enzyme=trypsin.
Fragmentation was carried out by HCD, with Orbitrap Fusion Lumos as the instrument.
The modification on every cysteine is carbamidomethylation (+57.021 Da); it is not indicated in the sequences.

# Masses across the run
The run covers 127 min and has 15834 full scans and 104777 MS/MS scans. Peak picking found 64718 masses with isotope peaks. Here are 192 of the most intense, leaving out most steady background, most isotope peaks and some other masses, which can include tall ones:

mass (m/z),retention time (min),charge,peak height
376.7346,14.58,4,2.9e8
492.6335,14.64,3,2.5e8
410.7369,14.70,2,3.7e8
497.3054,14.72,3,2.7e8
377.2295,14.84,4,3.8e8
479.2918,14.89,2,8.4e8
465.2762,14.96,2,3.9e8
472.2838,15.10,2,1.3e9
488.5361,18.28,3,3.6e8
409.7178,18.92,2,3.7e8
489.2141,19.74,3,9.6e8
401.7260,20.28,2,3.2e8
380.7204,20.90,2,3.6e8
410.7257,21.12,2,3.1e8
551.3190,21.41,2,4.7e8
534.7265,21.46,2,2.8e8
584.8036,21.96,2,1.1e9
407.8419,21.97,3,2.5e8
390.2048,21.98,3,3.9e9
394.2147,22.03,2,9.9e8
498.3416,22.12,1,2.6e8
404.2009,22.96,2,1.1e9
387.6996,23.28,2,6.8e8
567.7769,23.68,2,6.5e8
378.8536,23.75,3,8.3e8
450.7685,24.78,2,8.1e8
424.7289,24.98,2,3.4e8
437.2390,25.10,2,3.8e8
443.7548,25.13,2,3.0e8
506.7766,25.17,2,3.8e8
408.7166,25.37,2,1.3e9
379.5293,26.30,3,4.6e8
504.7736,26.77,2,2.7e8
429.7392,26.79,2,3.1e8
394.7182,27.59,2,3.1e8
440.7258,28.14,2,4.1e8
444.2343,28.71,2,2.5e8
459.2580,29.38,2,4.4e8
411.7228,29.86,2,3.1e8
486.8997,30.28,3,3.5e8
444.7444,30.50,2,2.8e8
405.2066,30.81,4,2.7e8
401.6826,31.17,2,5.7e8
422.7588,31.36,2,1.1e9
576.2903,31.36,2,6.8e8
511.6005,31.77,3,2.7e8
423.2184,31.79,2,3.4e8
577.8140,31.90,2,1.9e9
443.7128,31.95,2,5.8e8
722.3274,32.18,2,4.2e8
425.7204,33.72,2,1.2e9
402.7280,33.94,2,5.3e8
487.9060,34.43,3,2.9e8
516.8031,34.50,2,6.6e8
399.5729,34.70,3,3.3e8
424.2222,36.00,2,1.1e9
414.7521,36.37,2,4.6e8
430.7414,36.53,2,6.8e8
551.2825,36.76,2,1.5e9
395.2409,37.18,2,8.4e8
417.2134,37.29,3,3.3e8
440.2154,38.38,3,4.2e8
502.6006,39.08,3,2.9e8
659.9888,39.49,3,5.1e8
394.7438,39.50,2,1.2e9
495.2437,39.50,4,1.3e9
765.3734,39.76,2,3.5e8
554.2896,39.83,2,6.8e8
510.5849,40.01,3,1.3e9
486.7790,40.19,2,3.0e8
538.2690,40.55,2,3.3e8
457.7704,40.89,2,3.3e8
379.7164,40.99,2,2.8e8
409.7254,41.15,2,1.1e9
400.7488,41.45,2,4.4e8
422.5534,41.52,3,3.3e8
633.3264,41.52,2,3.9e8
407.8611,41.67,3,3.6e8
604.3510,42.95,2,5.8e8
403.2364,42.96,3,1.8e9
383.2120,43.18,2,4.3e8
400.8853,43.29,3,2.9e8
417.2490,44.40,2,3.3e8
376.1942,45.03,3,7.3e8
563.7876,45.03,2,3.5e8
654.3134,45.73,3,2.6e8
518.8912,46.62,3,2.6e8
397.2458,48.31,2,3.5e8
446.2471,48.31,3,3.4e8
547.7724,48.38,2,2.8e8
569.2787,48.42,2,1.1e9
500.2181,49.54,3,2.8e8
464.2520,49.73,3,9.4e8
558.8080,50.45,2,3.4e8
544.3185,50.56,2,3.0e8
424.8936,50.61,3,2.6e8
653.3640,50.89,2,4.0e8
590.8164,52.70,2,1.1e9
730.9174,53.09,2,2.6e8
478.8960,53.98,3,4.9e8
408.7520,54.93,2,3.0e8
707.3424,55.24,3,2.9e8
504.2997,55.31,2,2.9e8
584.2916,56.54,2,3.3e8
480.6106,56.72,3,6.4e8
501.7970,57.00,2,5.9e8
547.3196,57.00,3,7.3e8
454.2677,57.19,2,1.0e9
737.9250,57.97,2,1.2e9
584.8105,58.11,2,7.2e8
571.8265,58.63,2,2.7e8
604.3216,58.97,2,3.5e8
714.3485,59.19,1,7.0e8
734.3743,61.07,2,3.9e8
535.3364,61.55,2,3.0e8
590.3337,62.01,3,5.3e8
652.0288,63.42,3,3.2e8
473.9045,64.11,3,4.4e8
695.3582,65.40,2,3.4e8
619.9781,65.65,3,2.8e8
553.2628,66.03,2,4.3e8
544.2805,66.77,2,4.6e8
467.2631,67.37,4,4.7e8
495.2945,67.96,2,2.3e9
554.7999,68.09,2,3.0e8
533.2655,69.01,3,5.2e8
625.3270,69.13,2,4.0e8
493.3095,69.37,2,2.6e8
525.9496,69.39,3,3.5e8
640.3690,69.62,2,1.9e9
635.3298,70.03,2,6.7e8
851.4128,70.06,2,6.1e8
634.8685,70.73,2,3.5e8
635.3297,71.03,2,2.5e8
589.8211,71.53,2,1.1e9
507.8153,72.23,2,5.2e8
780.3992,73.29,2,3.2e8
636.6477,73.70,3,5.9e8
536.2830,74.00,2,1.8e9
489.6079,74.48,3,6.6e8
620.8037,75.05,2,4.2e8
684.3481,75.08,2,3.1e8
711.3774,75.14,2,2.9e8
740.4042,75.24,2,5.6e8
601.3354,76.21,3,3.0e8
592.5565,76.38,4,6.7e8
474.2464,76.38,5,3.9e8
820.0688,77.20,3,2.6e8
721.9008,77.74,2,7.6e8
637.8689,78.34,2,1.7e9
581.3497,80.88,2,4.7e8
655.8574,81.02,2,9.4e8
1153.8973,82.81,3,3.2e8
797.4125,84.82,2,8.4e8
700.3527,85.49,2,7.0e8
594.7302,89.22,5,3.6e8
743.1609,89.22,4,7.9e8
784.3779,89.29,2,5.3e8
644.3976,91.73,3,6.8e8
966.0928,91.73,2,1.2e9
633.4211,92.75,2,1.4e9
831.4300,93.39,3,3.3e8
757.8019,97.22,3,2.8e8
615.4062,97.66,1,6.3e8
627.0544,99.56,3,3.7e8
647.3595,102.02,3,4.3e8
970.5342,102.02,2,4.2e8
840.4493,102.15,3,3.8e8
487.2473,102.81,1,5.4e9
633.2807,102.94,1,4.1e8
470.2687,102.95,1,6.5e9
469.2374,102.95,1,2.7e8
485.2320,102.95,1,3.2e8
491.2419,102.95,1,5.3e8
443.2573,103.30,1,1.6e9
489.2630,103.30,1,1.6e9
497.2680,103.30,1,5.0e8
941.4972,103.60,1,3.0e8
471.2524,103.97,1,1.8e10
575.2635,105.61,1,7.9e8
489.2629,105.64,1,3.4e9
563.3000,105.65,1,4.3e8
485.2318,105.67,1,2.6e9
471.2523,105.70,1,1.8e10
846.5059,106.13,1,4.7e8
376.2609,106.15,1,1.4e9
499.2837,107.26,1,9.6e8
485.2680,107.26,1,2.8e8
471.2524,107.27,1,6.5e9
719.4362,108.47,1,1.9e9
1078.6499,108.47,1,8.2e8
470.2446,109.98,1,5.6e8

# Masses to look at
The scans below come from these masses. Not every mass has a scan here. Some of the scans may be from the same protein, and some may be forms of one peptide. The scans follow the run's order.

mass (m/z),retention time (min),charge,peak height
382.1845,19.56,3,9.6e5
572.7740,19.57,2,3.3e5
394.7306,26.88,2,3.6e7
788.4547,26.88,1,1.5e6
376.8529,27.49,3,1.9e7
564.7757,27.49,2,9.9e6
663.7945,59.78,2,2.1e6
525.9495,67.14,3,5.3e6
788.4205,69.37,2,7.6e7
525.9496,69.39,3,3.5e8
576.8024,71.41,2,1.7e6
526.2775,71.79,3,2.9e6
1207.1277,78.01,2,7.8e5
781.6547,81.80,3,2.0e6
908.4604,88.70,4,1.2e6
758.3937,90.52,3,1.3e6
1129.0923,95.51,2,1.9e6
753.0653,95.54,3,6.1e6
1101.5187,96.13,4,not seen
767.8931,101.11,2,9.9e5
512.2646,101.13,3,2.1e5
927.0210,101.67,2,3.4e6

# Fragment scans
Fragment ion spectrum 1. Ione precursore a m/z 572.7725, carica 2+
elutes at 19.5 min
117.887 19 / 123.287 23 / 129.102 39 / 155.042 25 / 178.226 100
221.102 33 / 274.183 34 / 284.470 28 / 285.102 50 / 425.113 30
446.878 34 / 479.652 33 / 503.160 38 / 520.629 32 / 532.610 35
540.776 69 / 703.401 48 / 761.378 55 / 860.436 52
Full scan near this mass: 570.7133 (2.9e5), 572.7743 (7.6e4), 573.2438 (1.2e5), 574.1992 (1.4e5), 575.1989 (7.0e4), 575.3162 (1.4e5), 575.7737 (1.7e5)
Candidate: M(ox)HVLQCQGR [90%]
Fragment assignments:
221.102  b2-CH4SO
285.102  b2
540.776  parent-CH4SO++
761.378  y6
860.436  y7

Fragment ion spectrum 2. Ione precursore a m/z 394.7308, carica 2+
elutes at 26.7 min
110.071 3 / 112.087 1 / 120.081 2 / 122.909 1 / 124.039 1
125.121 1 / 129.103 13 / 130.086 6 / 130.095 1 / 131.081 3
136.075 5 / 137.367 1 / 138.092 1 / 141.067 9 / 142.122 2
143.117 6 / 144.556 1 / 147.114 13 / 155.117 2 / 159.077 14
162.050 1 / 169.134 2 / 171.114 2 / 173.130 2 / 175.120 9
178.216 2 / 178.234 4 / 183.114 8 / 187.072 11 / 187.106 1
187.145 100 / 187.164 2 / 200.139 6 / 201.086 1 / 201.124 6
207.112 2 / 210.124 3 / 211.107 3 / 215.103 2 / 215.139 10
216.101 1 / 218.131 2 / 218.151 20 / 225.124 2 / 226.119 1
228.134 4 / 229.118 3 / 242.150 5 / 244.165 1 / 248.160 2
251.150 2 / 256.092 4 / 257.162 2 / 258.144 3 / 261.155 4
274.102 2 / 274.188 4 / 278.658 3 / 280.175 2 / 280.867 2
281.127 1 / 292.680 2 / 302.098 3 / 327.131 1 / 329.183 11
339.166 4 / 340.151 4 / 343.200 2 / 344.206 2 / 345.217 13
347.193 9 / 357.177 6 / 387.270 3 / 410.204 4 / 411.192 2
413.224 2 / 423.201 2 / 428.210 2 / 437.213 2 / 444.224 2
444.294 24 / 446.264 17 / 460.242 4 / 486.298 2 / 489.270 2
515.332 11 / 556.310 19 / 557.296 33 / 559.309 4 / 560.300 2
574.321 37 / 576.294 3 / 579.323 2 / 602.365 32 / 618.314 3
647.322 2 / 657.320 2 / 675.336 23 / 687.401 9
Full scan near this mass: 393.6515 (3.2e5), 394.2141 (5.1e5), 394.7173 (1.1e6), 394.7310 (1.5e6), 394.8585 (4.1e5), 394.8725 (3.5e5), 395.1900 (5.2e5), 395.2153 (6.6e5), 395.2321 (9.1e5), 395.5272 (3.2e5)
Candidate: TLQVEAK [99%]
Fragment assignments:
129.103  y1-H2O
130.086  y1-NH3
147.114  y1
187.145  a2
200.139  y2-H2O
201.086  internal EA
201.124  y2-NH3
211.107  internal VE-H2O
215.139  b2
218.151  y2
228.134  internal QV
229.118  internal VE
242.150  internal LQ
278.658  y5-H2O++
329.183  y3-H2O
339.166  internal QVE-H2O
343.200  b3
344.206  y6++
347.193  y3
357.177  internal QVE
446.264  y4
556.310  y5-H2O
557.296  y5-NH3
574.321  y5
687.401  y6

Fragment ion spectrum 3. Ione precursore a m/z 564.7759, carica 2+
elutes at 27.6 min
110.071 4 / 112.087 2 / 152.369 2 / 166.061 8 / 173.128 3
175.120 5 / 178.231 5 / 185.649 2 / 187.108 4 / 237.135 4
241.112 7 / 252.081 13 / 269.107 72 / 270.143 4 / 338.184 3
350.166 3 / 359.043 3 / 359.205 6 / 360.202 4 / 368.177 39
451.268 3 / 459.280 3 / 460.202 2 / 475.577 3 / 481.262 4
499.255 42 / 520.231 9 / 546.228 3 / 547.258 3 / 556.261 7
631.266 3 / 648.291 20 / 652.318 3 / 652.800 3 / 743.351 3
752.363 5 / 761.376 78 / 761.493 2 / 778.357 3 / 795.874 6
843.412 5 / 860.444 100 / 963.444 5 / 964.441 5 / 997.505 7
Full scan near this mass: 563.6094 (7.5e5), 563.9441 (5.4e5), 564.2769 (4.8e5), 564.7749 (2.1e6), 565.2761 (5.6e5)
Relative to scan 1, the neutral mass is about 15.99 Da lighter. Shared peaks include that scan's y6 and y7. Shifted by that mass: scan 1's b2 to 269.107.
Candidate: MHVLQCQGR [99%]
Fragment assignments:
110.071  Imm-H
112.087  Imm-R-NH3
175.120  y1
237.135  internal HV
241.112  a2
269.107  b2
350.166  b3-H2O
360.202  y3
368.177  b3
481.262  b4
499.255  y8++
520.231  y4
556.261  parent-NH3++
631.266  y5-NH3
648.291  y5
761.376  y6
843.412  y7-NH3
860.444  y7
997.505  y8

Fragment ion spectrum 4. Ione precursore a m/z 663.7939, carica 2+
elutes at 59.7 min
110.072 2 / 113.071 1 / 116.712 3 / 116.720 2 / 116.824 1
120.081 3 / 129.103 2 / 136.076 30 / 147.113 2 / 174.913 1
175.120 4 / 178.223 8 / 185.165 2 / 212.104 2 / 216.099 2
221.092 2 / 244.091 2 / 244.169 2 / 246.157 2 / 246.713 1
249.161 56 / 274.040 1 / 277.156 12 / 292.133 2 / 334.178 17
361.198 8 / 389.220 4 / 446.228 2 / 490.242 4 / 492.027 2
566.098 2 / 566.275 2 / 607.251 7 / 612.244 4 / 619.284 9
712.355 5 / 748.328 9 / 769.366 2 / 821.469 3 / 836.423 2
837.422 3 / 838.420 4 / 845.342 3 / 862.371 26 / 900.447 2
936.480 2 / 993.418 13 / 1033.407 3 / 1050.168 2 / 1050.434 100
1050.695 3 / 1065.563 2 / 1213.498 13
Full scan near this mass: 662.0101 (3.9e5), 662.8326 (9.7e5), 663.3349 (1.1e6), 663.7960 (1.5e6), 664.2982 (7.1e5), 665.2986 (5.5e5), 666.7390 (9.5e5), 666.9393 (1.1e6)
Candidate: LYGMNEEEWR [99%]
Fragment assignments:
136.076  Imm-Y
175.120  y1
221.092  internal YG
249.161  a2
277.156  b2
334.178  b3
361.198  y2
490.242  y3
607.251  y9++
619.284  y4
748.328  y5
845.342  y6-NH3
862.371  y6
993.418  y7
1033.407  y8-NH3
1050.434  y8
1213.498  y9

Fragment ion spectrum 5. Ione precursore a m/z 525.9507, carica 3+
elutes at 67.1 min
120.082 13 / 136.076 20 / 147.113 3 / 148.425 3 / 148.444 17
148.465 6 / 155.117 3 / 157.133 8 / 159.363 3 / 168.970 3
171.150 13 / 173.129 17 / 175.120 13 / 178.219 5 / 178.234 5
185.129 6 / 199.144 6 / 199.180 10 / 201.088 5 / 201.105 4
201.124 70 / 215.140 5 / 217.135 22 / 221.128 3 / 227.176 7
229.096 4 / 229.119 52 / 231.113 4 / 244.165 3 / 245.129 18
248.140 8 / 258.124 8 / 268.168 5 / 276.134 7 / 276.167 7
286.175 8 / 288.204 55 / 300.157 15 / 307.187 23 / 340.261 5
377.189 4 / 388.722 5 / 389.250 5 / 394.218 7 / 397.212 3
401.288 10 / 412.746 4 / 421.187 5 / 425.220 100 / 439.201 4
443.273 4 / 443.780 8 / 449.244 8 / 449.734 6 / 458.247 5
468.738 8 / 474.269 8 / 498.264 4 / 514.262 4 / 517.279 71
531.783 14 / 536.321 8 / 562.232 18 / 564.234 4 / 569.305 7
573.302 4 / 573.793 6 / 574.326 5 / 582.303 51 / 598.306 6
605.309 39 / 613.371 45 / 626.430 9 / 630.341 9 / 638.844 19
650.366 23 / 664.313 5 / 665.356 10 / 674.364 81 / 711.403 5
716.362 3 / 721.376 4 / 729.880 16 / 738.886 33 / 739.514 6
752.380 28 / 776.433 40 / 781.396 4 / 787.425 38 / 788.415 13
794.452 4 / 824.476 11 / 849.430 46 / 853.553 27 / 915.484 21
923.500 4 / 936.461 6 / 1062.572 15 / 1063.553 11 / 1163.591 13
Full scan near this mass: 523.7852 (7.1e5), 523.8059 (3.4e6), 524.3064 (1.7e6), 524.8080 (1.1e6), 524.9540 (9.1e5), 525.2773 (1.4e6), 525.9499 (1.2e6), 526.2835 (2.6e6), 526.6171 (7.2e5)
Candidate: VEALTFQHNFLTR [99%]
Fragment assignments:
120.082  Imm-F
175.120  y1
201.124  a2
229.119  b2
268.168  internal ALT-H2O
276.167  y2
286.175  internal ALT
300.157  b3
389.250  y3
394.218  y6++
449.244  y7-H2O++
449.734  y7-NH3++
458.247  y7++
531.783  y8++
536.321  y4
573.302  y9-H2O++
573.793  y9-NH3++
582.303  y9++
638.844  y10++
650.366  y5
665.356  y11-H2O++
674.364  y11++
729.880  y12-H2O++
738.886  y12++
787.425  y6
915.484  y7
1163.591  y9
Likely also present: QFYPDLIR/2 at m/z 526.28, with b2 276.134, y2 288.204, y3 401.288, b3 439.201, y5 613.371, y6 776.433, y7 923.500

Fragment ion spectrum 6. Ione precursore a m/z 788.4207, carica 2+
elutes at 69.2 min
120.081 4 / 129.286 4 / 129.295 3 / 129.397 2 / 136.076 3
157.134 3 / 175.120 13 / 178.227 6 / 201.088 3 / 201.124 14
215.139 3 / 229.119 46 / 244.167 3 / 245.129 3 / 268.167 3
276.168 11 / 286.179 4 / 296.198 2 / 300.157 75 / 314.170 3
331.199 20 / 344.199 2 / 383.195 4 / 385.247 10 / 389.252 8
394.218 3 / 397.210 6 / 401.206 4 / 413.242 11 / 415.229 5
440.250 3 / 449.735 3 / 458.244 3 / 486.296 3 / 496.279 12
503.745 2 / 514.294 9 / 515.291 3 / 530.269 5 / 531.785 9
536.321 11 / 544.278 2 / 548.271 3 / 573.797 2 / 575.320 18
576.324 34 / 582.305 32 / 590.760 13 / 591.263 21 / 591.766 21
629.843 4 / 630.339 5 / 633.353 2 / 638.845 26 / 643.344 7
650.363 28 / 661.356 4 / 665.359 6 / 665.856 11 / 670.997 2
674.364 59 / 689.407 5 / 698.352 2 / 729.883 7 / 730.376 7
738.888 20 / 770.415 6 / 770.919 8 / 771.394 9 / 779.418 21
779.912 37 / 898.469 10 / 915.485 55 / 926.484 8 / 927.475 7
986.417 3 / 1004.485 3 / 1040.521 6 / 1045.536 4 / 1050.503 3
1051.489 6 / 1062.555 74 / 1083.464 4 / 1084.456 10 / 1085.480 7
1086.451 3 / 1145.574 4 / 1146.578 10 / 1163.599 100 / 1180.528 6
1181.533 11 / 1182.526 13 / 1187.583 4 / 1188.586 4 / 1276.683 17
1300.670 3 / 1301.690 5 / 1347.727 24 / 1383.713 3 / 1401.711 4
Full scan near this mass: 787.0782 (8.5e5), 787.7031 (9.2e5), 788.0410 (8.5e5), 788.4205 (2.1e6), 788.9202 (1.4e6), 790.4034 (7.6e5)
Same neutral mass as scan 5, at another charge, but 2 min later. Recurring here: scan 5's y7, y7++, y8++, y9, y9++, y10++, y11++ and y12++.
Candidate: VEALTFQHNFLTR [99%]
Fragment assignments:
120.081  Imm-F
175.120  y1
201.088  internal EA
201.124  a2
215.139  internal LT
229.119  b2
268.167  internal ALT-H2O
276.168  y2
286.179  internal ALT
300.157  b3
314.170  internal EAL
385.247  a4
389.252  y3
394.218  y6++
413.242  b4
449.735  y7-NH3++
458.244  y7++
486.296  a5
496.279  b5-H2O
514.294  b5
531.785  y8++
536.321  y4
573.797  y9-NH3++
582.305  y9++
629.843  y10-H2O++
630.339  y10-NH3++
638.845  y10++
643.344  b6-H2O
650.363  y5
661.356  b6
665.359  y11-H2O++
665.856  y11-NH3++
674.364  y11++
729.883  y12-H2O++
730.376  y12-NH3++
738.888  y12++
779.418  parent-H2O++
779.912  parent-NH3++
915.485  y7
926.484  b8
1040.521  b9
1045.536  y8-NH3
1062.555  y8
1146.578  y9-NH3
1163.599  y9
1187.583  b10
1188.586  b10 M+1
1276.683  y10
1300.670  b11
1347.727  y11
1383.713  b12-H2O
1401.711  b12

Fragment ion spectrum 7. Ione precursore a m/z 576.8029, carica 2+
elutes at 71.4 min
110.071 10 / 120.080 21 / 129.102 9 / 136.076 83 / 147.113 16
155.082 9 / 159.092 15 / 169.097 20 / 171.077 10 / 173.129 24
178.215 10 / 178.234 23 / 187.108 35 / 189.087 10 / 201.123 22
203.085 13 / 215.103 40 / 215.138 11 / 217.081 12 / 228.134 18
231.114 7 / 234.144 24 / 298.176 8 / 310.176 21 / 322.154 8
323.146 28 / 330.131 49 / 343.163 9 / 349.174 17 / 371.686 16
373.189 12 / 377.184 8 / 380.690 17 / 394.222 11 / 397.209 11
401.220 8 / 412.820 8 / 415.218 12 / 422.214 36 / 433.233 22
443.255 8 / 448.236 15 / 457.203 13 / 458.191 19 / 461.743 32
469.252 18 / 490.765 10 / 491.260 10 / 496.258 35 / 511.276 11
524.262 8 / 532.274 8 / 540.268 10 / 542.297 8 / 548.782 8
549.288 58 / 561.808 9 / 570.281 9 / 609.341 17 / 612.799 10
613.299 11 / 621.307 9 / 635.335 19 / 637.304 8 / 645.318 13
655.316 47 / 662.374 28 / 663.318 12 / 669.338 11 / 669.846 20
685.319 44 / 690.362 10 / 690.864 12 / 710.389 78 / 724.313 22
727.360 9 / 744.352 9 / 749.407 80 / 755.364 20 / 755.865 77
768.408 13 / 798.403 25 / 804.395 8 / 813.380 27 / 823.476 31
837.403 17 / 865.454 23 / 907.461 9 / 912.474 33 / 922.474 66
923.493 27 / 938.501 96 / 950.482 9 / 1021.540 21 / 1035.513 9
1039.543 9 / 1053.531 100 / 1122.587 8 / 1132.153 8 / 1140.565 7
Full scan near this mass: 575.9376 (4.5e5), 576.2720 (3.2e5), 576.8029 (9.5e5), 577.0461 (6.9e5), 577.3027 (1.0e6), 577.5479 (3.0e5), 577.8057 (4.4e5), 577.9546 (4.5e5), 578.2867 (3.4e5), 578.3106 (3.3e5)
Candidate: VDDITLWYK [99%]
Fragment assignments:
129.102  y1-H2O
136.076  Imm-Y
147.113  y1
159.092  Imm-W
187.108  a2
215.103  b2
310.176  y2
330.131  b3
401.220  internal TLW
496.258  y3
609.341  y4
710.389  y5
823.476  y6
938.501  y7
1035.513  y8-H2O
1053.531  y8

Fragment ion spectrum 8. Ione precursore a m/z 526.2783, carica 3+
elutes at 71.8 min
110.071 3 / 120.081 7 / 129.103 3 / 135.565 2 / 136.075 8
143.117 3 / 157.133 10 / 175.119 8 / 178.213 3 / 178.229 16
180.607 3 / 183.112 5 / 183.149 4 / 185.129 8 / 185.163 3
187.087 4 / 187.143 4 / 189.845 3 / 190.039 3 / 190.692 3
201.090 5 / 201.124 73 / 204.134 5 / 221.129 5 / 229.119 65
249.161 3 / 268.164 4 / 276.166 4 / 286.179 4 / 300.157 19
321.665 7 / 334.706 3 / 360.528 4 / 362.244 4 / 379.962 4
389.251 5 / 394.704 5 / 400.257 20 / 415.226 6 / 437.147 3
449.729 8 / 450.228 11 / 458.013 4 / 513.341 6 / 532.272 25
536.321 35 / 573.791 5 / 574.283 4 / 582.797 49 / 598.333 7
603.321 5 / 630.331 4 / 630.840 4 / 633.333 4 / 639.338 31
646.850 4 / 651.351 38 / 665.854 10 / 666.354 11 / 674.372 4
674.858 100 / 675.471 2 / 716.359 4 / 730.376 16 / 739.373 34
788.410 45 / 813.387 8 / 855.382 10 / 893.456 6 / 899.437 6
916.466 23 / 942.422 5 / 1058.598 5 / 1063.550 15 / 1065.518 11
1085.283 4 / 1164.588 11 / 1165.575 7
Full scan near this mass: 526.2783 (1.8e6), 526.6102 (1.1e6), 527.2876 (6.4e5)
Against scan 5, this peptide measures about 0.98 Da heavier. Shared peaks include that scan's b2, b3, y1, y2, y3 and y4. Moved by the same mass, divided by the ion's charge: scan 5's y5 to 651.351, y6 to 788.410, y6++ to 394.704, y7 to 916.466, y8++ to 532.272.
Candidate: VEALTFQHN(deam)FLTR [99%]
Fragment assignments:
110.071  Imm-H
120.081  Imm-F
157.133  internal AL-CO
175.119  y1
185.129  internal AL
201.090  internal EA
201.124  a2
229.119  b2
276.166  y2
286.179  internal ALT
300.157  b3
389.251  y3
394.704  y6++
449.729  y7-H2O++
450.228  y7-NH3++
532.272  y8++
536.321  y4
573.791  y9-H2O++
574.283  y9-NH3++
582.797  y9++
630.331  y10-H2O++
633.333  y5-H2O
639.338  y10++
651.351  y5
665.854  y11-H2O++
666.354  y11-H2O++ M+1
674.858  y11++
730.376  y12-H2O++
739.373  y12++
788.410  y6
899.437  y7-NH3
916.466  y7
1063.550  y8
1164.588  y9

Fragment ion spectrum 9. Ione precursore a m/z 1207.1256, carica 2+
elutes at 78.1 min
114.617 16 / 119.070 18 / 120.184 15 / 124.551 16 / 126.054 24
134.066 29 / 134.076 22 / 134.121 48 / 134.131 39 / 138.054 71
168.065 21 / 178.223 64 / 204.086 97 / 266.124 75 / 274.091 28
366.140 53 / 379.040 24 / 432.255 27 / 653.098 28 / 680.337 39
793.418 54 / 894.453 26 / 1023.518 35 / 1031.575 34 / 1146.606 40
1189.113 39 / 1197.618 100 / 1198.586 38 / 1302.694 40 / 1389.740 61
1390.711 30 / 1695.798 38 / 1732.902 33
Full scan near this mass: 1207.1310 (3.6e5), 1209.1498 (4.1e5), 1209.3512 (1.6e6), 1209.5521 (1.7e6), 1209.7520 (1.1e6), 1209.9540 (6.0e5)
Candidate: HQATLELTESGVDATAASVVSVAR as its M+1 isotope [90%]
Fragment assignments:
266.124  b2
432.255  y4
680.337  b6
793.418  b7
894.453  b8
1023.518  b9
1031.575  y11
1146.606  y12
1197.618  parent-H2O++
1302.694  y14
1389.740  y15
1695.798  b17
1732.902  y18

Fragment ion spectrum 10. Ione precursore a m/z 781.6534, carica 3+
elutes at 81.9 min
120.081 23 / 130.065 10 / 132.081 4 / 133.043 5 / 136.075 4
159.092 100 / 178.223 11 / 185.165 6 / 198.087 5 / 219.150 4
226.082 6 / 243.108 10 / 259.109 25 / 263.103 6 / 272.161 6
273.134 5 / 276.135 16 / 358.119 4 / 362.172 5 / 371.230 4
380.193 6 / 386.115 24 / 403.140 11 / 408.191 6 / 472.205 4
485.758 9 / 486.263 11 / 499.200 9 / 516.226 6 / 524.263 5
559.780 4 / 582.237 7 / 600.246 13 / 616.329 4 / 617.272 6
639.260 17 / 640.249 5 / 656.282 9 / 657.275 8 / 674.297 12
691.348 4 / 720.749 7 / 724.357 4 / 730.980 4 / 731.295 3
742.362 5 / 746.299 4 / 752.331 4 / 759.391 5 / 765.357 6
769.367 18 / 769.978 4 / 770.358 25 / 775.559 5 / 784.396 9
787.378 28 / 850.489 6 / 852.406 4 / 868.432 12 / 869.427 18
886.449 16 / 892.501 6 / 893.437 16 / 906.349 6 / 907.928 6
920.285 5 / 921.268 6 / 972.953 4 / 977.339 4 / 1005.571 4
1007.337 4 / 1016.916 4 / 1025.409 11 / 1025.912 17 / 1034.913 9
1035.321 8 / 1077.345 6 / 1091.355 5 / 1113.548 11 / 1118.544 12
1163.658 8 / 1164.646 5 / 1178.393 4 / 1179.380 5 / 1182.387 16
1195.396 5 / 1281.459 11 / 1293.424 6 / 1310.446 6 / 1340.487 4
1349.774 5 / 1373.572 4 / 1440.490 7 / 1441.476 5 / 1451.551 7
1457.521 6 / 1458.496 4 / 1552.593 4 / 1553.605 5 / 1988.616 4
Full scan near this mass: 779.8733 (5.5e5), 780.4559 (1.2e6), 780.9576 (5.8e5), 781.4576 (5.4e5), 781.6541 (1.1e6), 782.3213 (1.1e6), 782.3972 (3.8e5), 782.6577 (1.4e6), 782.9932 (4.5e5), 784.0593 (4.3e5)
Candidate: QNCLTGLVFDTSCHCCNWA [99%]
Fragment assignments:
120.081  Imm-F
133.043  Imm-C(cam)
159.092  Imm-W
226.082  b2-NH3
243.108  b2
263.103  internal FD
272.161  internal LTG
276.135  y2
362.172  internal VFD
371.230  internal TGLV
386.115  b3-NH3
403.140  b3
499.200  b4-NH3
516.226  b4
600.246  b5-NH3
617.272  b5
656.282  b6-H2O
657.275  b6-NH3
674.297  b6
720.749  y11-NH3++
769.367  b7-H2O
770.358  b7-NH3
787.378  b7
868.432  b8-H2O
869.427  b8-NH3
886.449  b8
1007.337  y7
1025.409  b17-H2O++
1025.912  b17-NH3++
1077.345  y8-NH3
1178.393  y9-NH3
1195.396  y9
1293.424  y10-NH3
1310.446  y10
1440.490  y11-NH3
1457.521  y11

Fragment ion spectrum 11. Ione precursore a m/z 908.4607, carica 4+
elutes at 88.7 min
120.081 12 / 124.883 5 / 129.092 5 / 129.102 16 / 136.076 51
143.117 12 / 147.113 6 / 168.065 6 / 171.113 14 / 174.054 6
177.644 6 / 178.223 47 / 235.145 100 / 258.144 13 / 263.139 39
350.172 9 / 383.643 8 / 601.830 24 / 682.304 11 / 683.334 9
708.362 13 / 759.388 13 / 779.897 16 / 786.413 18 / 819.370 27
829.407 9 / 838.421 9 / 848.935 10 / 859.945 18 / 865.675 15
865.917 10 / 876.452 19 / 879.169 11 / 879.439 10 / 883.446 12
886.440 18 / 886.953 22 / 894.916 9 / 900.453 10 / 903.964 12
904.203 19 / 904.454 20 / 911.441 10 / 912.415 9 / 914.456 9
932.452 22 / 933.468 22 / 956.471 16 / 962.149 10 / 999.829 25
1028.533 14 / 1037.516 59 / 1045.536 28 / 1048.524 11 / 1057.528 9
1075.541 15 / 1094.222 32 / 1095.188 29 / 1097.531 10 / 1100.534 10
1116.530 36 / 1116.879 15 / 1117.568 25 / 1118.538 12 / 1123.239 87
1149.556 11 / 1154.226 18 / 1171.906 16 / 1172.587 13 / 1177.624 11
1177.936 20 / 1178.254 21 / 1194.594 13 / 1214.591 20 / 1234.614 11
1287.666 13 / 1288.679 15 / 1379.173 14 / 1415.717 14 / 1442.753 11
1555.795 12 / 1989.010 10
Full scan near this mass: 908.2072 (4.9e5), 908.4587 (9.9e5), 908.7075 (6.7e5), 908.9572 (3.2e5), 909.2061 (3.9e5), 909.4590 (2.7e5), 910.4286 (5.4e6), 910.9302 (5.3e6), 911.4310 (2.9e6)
Candidate: VYSGILNQSEIKEDTSFFGVQEIIIHDQYEK as its M+1 isotope [95%]
Fragment assignments:
120.081  Imm-F
129.102  y1-H2O
136.076  Imm-Y
143.117  internal GI-CO
147.113  y1
171.113  internal GI
235.145  a2
258.144  y2-H2O
263.139  b2
350.172  b3
682.304  y5
708.362  y11++
779.897  b14-H2O++
786.413  y13++
819.370  y6
859.945  y14++
883.446  y30++++
903.964  parent-NH3++++
932.452  y7
933.468  y15++
956.471  b17++
999.829  y25+++
1037.516  y26+++
1045.536  y8
1094.222  y28+++
1123.239  y29+++
1149.556  y19++
1287.666  y10
1288.679  y10 M+1
1415.717  y11
1555.795  y26++

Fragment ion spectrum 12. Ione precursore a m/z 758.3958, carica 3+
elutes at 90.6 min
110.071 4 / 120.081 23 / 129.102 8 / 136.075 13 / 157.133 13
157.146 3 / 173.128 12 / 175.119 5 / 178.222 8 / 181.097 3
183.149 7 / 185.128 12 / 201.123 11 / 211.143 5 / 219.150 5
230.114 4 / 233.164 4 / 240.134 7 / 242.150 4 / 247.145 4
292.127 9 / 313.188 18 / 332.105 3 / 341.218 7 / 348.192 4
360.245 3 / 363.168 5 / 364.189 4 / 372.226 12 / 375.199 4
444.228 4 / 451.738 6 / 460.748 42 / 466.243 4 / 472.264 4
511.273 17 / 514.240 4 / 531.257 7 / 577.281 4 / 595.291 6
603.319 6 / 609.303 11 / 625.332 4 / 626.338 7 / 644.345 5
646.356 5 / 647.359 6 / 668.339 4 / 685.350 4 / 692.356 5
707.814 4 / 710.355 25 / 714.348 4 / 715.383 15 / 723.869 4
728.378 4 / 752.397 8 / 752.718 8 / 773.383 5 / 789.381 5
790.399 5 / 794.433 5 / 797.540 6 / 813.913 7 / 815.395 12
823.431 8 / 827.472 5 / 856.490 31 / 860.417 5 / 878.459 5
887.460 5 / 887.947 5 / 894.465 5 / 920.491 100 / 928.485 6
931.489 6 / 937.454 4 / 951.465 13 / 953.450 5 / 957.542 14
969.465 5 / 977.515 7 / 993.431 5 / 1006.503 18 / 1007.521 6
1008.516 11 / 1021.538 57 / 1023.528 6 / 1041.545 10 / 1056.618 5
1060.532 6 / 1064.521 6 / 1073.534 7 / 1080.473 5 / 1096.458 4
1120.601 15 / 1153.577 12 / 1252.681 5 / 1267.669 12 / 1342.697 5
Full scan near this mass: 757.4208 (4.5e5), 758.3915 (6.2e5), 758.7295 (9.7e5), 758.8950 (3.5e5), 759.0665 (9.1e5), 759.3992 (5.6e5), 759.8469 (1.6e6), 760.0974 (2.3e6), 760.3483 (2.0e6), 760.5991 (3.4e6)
Candidate: ALQMSLAYQFVTPLTSM(ox)TVR [99%]
Fragment assignments:
120.081  Imm-F
136.075  Imm-Y
157.133  a2
173.128  internal SL-CO
175.119  y1
183.149  internal PL-CO
185.128  b2
201.123  internal SL
211.143  internal PL
219.150  internal FV-CO
242.150  internal LQ
247.145  internal FV
292.127  internal YQ
313.188  b3
348.192  internal LAY
363.168  internal AYQ
444.228  b4
451.738  y8-H2O++
460.748  y8++
511.273  y9++
514.240  b5-NH3
531.257  b5
609.303  y5
625.332  y11-H2O++
626.338  b6-H2O
644.345  b6
646.356  y6-CH4SO
710.355  y6
715.383  b7
752.397  parent-H2O+++
752.718  parent-NH3+++
823.431  y7
856.490  y8-CH4SO
878.459  b8
920.491  y8
957.542  y9-CH4SO
1006.503  b9
1021.538  y9
1120.601  y10
1153.577  b10
1267.669  y11

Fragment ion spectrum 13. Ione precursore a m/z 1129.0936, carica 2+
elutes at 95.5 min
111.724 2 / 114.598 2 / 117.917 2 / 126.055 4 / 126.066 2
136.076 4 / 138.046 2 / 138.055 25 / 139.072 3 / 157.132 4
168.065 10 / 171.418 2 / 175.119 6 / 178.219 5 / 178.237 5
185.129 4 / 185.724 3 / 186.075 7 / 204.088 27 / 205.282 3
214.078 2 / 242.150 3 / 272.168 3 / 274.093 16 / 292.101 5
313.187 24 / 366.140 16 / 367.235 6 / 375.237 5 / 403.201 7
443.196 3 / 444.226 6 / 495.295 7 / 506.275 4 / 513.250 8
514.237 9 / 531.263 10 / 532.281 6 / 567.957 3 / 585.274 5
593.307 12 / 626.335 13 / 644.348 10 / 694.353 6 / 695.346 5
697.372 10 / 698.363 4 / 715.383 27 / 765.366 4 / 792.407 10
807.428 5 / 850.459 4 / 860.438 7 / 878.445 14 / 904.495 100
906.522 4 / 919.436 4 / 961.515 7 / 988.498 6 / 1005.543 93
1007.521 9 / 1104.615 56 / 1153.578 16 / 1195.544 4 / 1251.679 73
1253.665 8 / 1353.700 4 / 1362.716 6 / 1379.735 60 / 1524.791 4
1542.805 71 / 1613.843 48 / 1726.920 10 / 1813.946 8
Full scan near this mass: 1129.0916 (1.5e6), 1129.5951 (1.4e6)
Compared with scan 12, the neutral mass is about 15.99 Da lighter. Recurring here: that scan's b3, b4, b5, b6, b7, b8, b10 and y1. Shifted by that mass: that scan's y5 to 593.307, y6 to 694.353, y7 to 807.428, y8 to 904.495, y9 to 1005.543.
Candidate: ALQMSLAYQFVTPLTSMTVR [99%]
Fragment assignments:
136.076  Imm-Y
157.132  a2
175.119  y1
185.129  b2
242.150  internal LQ
313.187  b3
375.237  y3
403.201  internal MSLA
444.226  b4
506.275  y4
513.250  b5-H2O
514.237  b5-NH3
531.263  b5
593.307  y5
626.335  y11++
644.348  b6
694.353  y6
697.372  b7-H2O
698.363  b7-NH3
715.383  b7
807.428  y7
860.438  b8-H2O
878.445  b8
904.495  y8
988.498  b9-H2O
1005.543  y9
1104.615  y10
1153.578  b10
1251.679  y11
1353.700  b12
1362.716  y12-NH3
1379.735  y12
1524.791  y13-H2O
1542.805  y13
1613.843  y14
1726.920  y15
1813.946  y16

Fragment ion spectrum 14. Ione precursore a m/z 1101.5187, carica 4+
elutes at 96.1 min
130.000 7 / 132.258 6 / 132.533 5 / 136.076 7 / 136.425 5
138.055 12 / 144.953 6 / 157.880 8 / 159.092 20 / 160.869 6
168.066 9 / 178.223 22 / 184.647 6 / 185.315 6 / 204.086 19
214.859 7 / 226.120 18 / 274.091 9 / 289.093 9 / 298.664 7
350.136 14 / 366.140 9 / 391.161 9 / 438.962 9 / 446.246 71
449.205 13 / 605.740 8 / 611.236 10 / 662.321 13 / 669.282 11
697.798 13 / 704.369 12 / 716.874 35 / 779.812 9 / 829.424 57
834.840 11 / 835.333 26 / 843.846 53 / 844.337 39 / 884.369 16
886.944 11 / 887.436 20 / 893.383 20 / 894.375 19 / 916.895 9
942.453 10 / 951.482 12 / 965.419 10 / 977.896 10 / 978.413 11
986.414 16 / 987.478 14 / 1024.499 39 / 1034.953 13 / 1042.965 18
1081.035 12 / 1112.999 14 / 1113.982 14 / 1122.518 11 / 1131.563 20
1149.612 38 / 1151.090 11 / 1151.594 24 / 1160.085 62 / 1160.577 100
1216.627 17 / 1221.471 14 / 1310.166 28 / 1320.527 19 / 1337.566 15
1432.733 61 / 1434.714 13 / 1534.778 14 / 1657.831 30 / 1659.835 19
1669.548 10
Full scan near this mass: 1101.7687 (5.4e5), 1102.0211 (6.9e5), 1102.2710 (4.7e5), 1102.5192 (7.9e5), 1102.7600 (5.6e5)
Candidate: QCFSSCHMSLVGYEVWLGTLFQDPQPGEPDLQHIPMAK [90%]
Fragment assignments:
136.076  Imm-Y
159.092  Imm-W
226.120  internal PQ
289.093  b2
350.136  internal GYE
391.161  internal FQD
446.246  y4
449.205  internal VGYE
611.236  b10-NH3++
669.282  b11++
697.798  b12++
716.874  y13++
829.424  y15++
834.840  b14-H2O++
835.333  b14-NH3++
843.846  b14++
884.369  b15-H2O++
886.944  y16++
893.383  b15++
942.453  y17-NH3++
977.896  b16-NH3++
986.414  b16++
1024.499  y18++
1042.965  b17++
1081.035  y19++
1112.999  b19-H2O++
1131.563  y20++
1149.612  y10
1151.090  y21-H2O++
1151.594  y21-H2O++ M+1
1160.085  y21++
1160.577  y21++ M+1
1216.627  y22++
1221.471  b10-NH3
1320.527  b11-NH3
1337.566  b11
1432.733  y13
1657.831  y15

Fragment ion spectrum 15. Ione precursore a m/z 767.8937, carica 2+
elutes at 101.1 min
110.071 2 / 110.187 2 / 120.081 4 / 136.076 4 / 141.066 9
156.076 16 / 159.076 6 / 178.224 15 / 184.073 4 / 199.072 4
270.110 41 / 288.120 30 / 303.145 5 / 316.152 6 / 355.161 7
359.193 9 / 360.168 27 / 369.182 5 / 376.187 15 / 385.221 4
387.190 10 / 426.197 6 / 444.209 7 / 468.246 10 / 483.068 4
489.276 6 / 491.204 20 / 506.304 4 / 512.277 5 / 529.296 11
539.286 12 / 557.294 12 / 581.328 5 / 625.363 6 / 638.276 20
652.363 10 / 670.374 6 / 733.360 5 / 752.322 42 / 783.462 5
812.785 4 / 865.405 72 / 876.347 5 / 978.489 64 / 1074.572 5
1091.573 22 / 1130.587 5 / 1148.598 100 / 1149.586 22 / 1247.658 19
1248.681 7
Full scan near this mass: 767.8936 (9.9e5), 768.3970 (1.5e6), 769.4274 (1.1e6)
Candidate: ASEVGLLLNFMGFH [99%]
Fragment assignments:
110.071  Imm-H
120.081  Imm-F
141.066  b2-H2O
156.076  y1
159.076  b2
270.110  b3-H2O
288.120  b3
303.145  y2
316.152  internal SEV
359.193  a4
360.168  y3
369.182  b4-H2O
387.190  b4
426.197  b5-H2O
444.209  b5
491.204  y4
529.296  a6
539.286  b6-H2O
557.294  b6
638.276  y5
652.363  b7-H2O
670.374  b7
752.322  y6
783.462  b8
865.405  y7
978.489  y8
1091.573  y9
1148.598  y10
1247.658  y11

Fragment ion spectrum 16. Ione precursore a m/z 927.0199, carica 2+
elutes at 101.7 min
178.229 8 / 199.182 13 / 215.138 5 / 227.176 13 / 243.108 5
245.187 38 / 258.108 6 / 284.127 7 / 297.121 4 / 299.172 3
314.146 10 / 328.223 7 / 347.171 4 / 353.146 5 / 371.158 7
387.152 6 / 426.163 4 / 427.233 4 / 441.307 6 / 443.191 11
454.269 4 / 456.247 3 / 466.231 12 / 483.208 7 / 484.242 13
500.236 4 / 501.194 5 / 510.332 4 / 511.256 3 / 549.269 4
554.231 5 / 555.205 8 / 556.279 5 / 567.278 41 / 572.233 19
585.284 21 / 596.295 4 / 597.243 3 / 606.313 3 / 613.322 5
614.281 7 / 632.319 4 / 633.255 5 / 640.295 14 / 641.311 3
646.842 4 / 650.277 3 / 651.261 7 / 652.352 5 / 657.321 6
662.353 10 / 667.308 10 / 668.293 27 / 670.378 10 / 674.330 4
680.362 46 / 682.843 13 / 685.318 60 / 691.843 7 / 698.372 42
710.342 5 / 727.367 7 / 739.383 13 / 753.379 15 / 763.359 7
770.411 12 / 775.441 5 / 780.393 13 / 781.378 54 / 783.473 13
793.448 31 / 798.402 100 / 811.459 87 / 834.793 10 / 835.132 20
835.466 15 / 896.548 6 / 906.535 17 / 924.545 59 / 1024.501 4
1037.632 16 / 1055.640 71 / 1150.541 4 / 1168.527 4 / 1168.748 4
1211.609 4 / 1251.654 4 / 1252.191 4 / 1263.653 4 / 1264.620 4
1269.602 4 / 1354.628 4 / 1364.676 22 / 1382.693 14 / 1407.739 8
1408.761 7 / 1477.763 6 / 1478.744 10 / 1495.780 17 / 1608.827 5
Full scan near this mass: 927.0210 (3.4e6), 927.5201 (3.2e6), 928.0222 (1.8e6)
Candidate: ANQEELLPEGSITLIIL [99%]
Fragment assignments:
215.138  internal IT
227.176  y2-H2O
243.108  internal NQ
245.187  y2
258.108  internal QE
284.127  internal PEG
297.121  b3-NH3
314.146  b3
328.223  internal ITL
371.158  internal PEGS
387.152  internal QEE
426.163  b4-NH3
441.307  internal ITLI
443.191  b4
484.242  internal PEGSI
500.236  internal QEEL
501.194  internal NQEE
555.205  b5-NH3
572.233  b5
657.321  a6
667.308  b6-H2O
668.293  b6-NH3
685.318  b6
770.411  a7
780.393  b7-H2O
781.378  b7-NH3
798.402  b7
1024.501  b9
1037.632  y10-H2O
1055.640  y10
1150.541  b11-H2O
1264.620  b12-NH3
1364.676  b13-H2O
1382.693  b13
1477.763  b14-H2O
1478.744  b14-NH3
1495.780  b14

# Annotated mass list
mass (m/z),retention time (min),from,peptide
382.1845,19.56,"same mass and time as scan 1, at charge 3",M(ox)HVLQCQGR
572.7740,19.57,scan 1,M(ox)HVLQCQGR
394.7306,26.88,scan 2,TLQVEAK
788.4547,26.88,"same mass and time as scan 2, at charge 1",TLQVEAK
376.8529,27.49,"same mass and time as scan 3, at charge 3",MHVLQCQGR
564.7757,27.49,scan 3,MHVLQCQGR
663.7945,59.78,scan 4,LYGMNEEEWR
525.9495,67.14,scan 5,VEALTFQHNFLTR
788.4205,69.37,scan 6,VEALTFQHNFLTR
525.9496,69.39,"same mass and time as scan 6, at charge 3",VEALTFQHNFLTR
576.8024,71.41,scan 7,VDDITLWYK
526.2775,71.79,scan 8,VEALTFQHN(deam)FLTR
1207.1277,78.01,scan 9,HQATLELTESGVDATAASVVSVAR as its M+1 isotope
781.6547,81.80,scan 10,QNCLTGLVFDTSCHCCNWA
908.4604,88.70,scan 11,VYSGILNQSEIKEDTSFFGVQEIIIHDQYEK as its M+1 isotope
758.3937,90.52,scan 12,ALQMSLAYQFVTPLTSM(ox)TVR
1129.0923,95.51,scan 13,ALQMSLAYQFVTPLTSMTVR
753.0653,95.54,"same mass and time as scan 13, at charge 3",ALQMSLAYQFVTPLTSMTVR
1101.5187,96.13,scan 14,QCFSSCHMSLVGYEVWLGTLFQDPQPGEPDLQHIPMAK
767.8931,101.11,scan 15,ASEVGLLLNFMGFH
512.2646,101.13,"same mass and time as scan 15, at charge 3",ASEVGLLLNFMGFH
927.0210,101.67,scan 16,ANQEELLPEGSITLIIL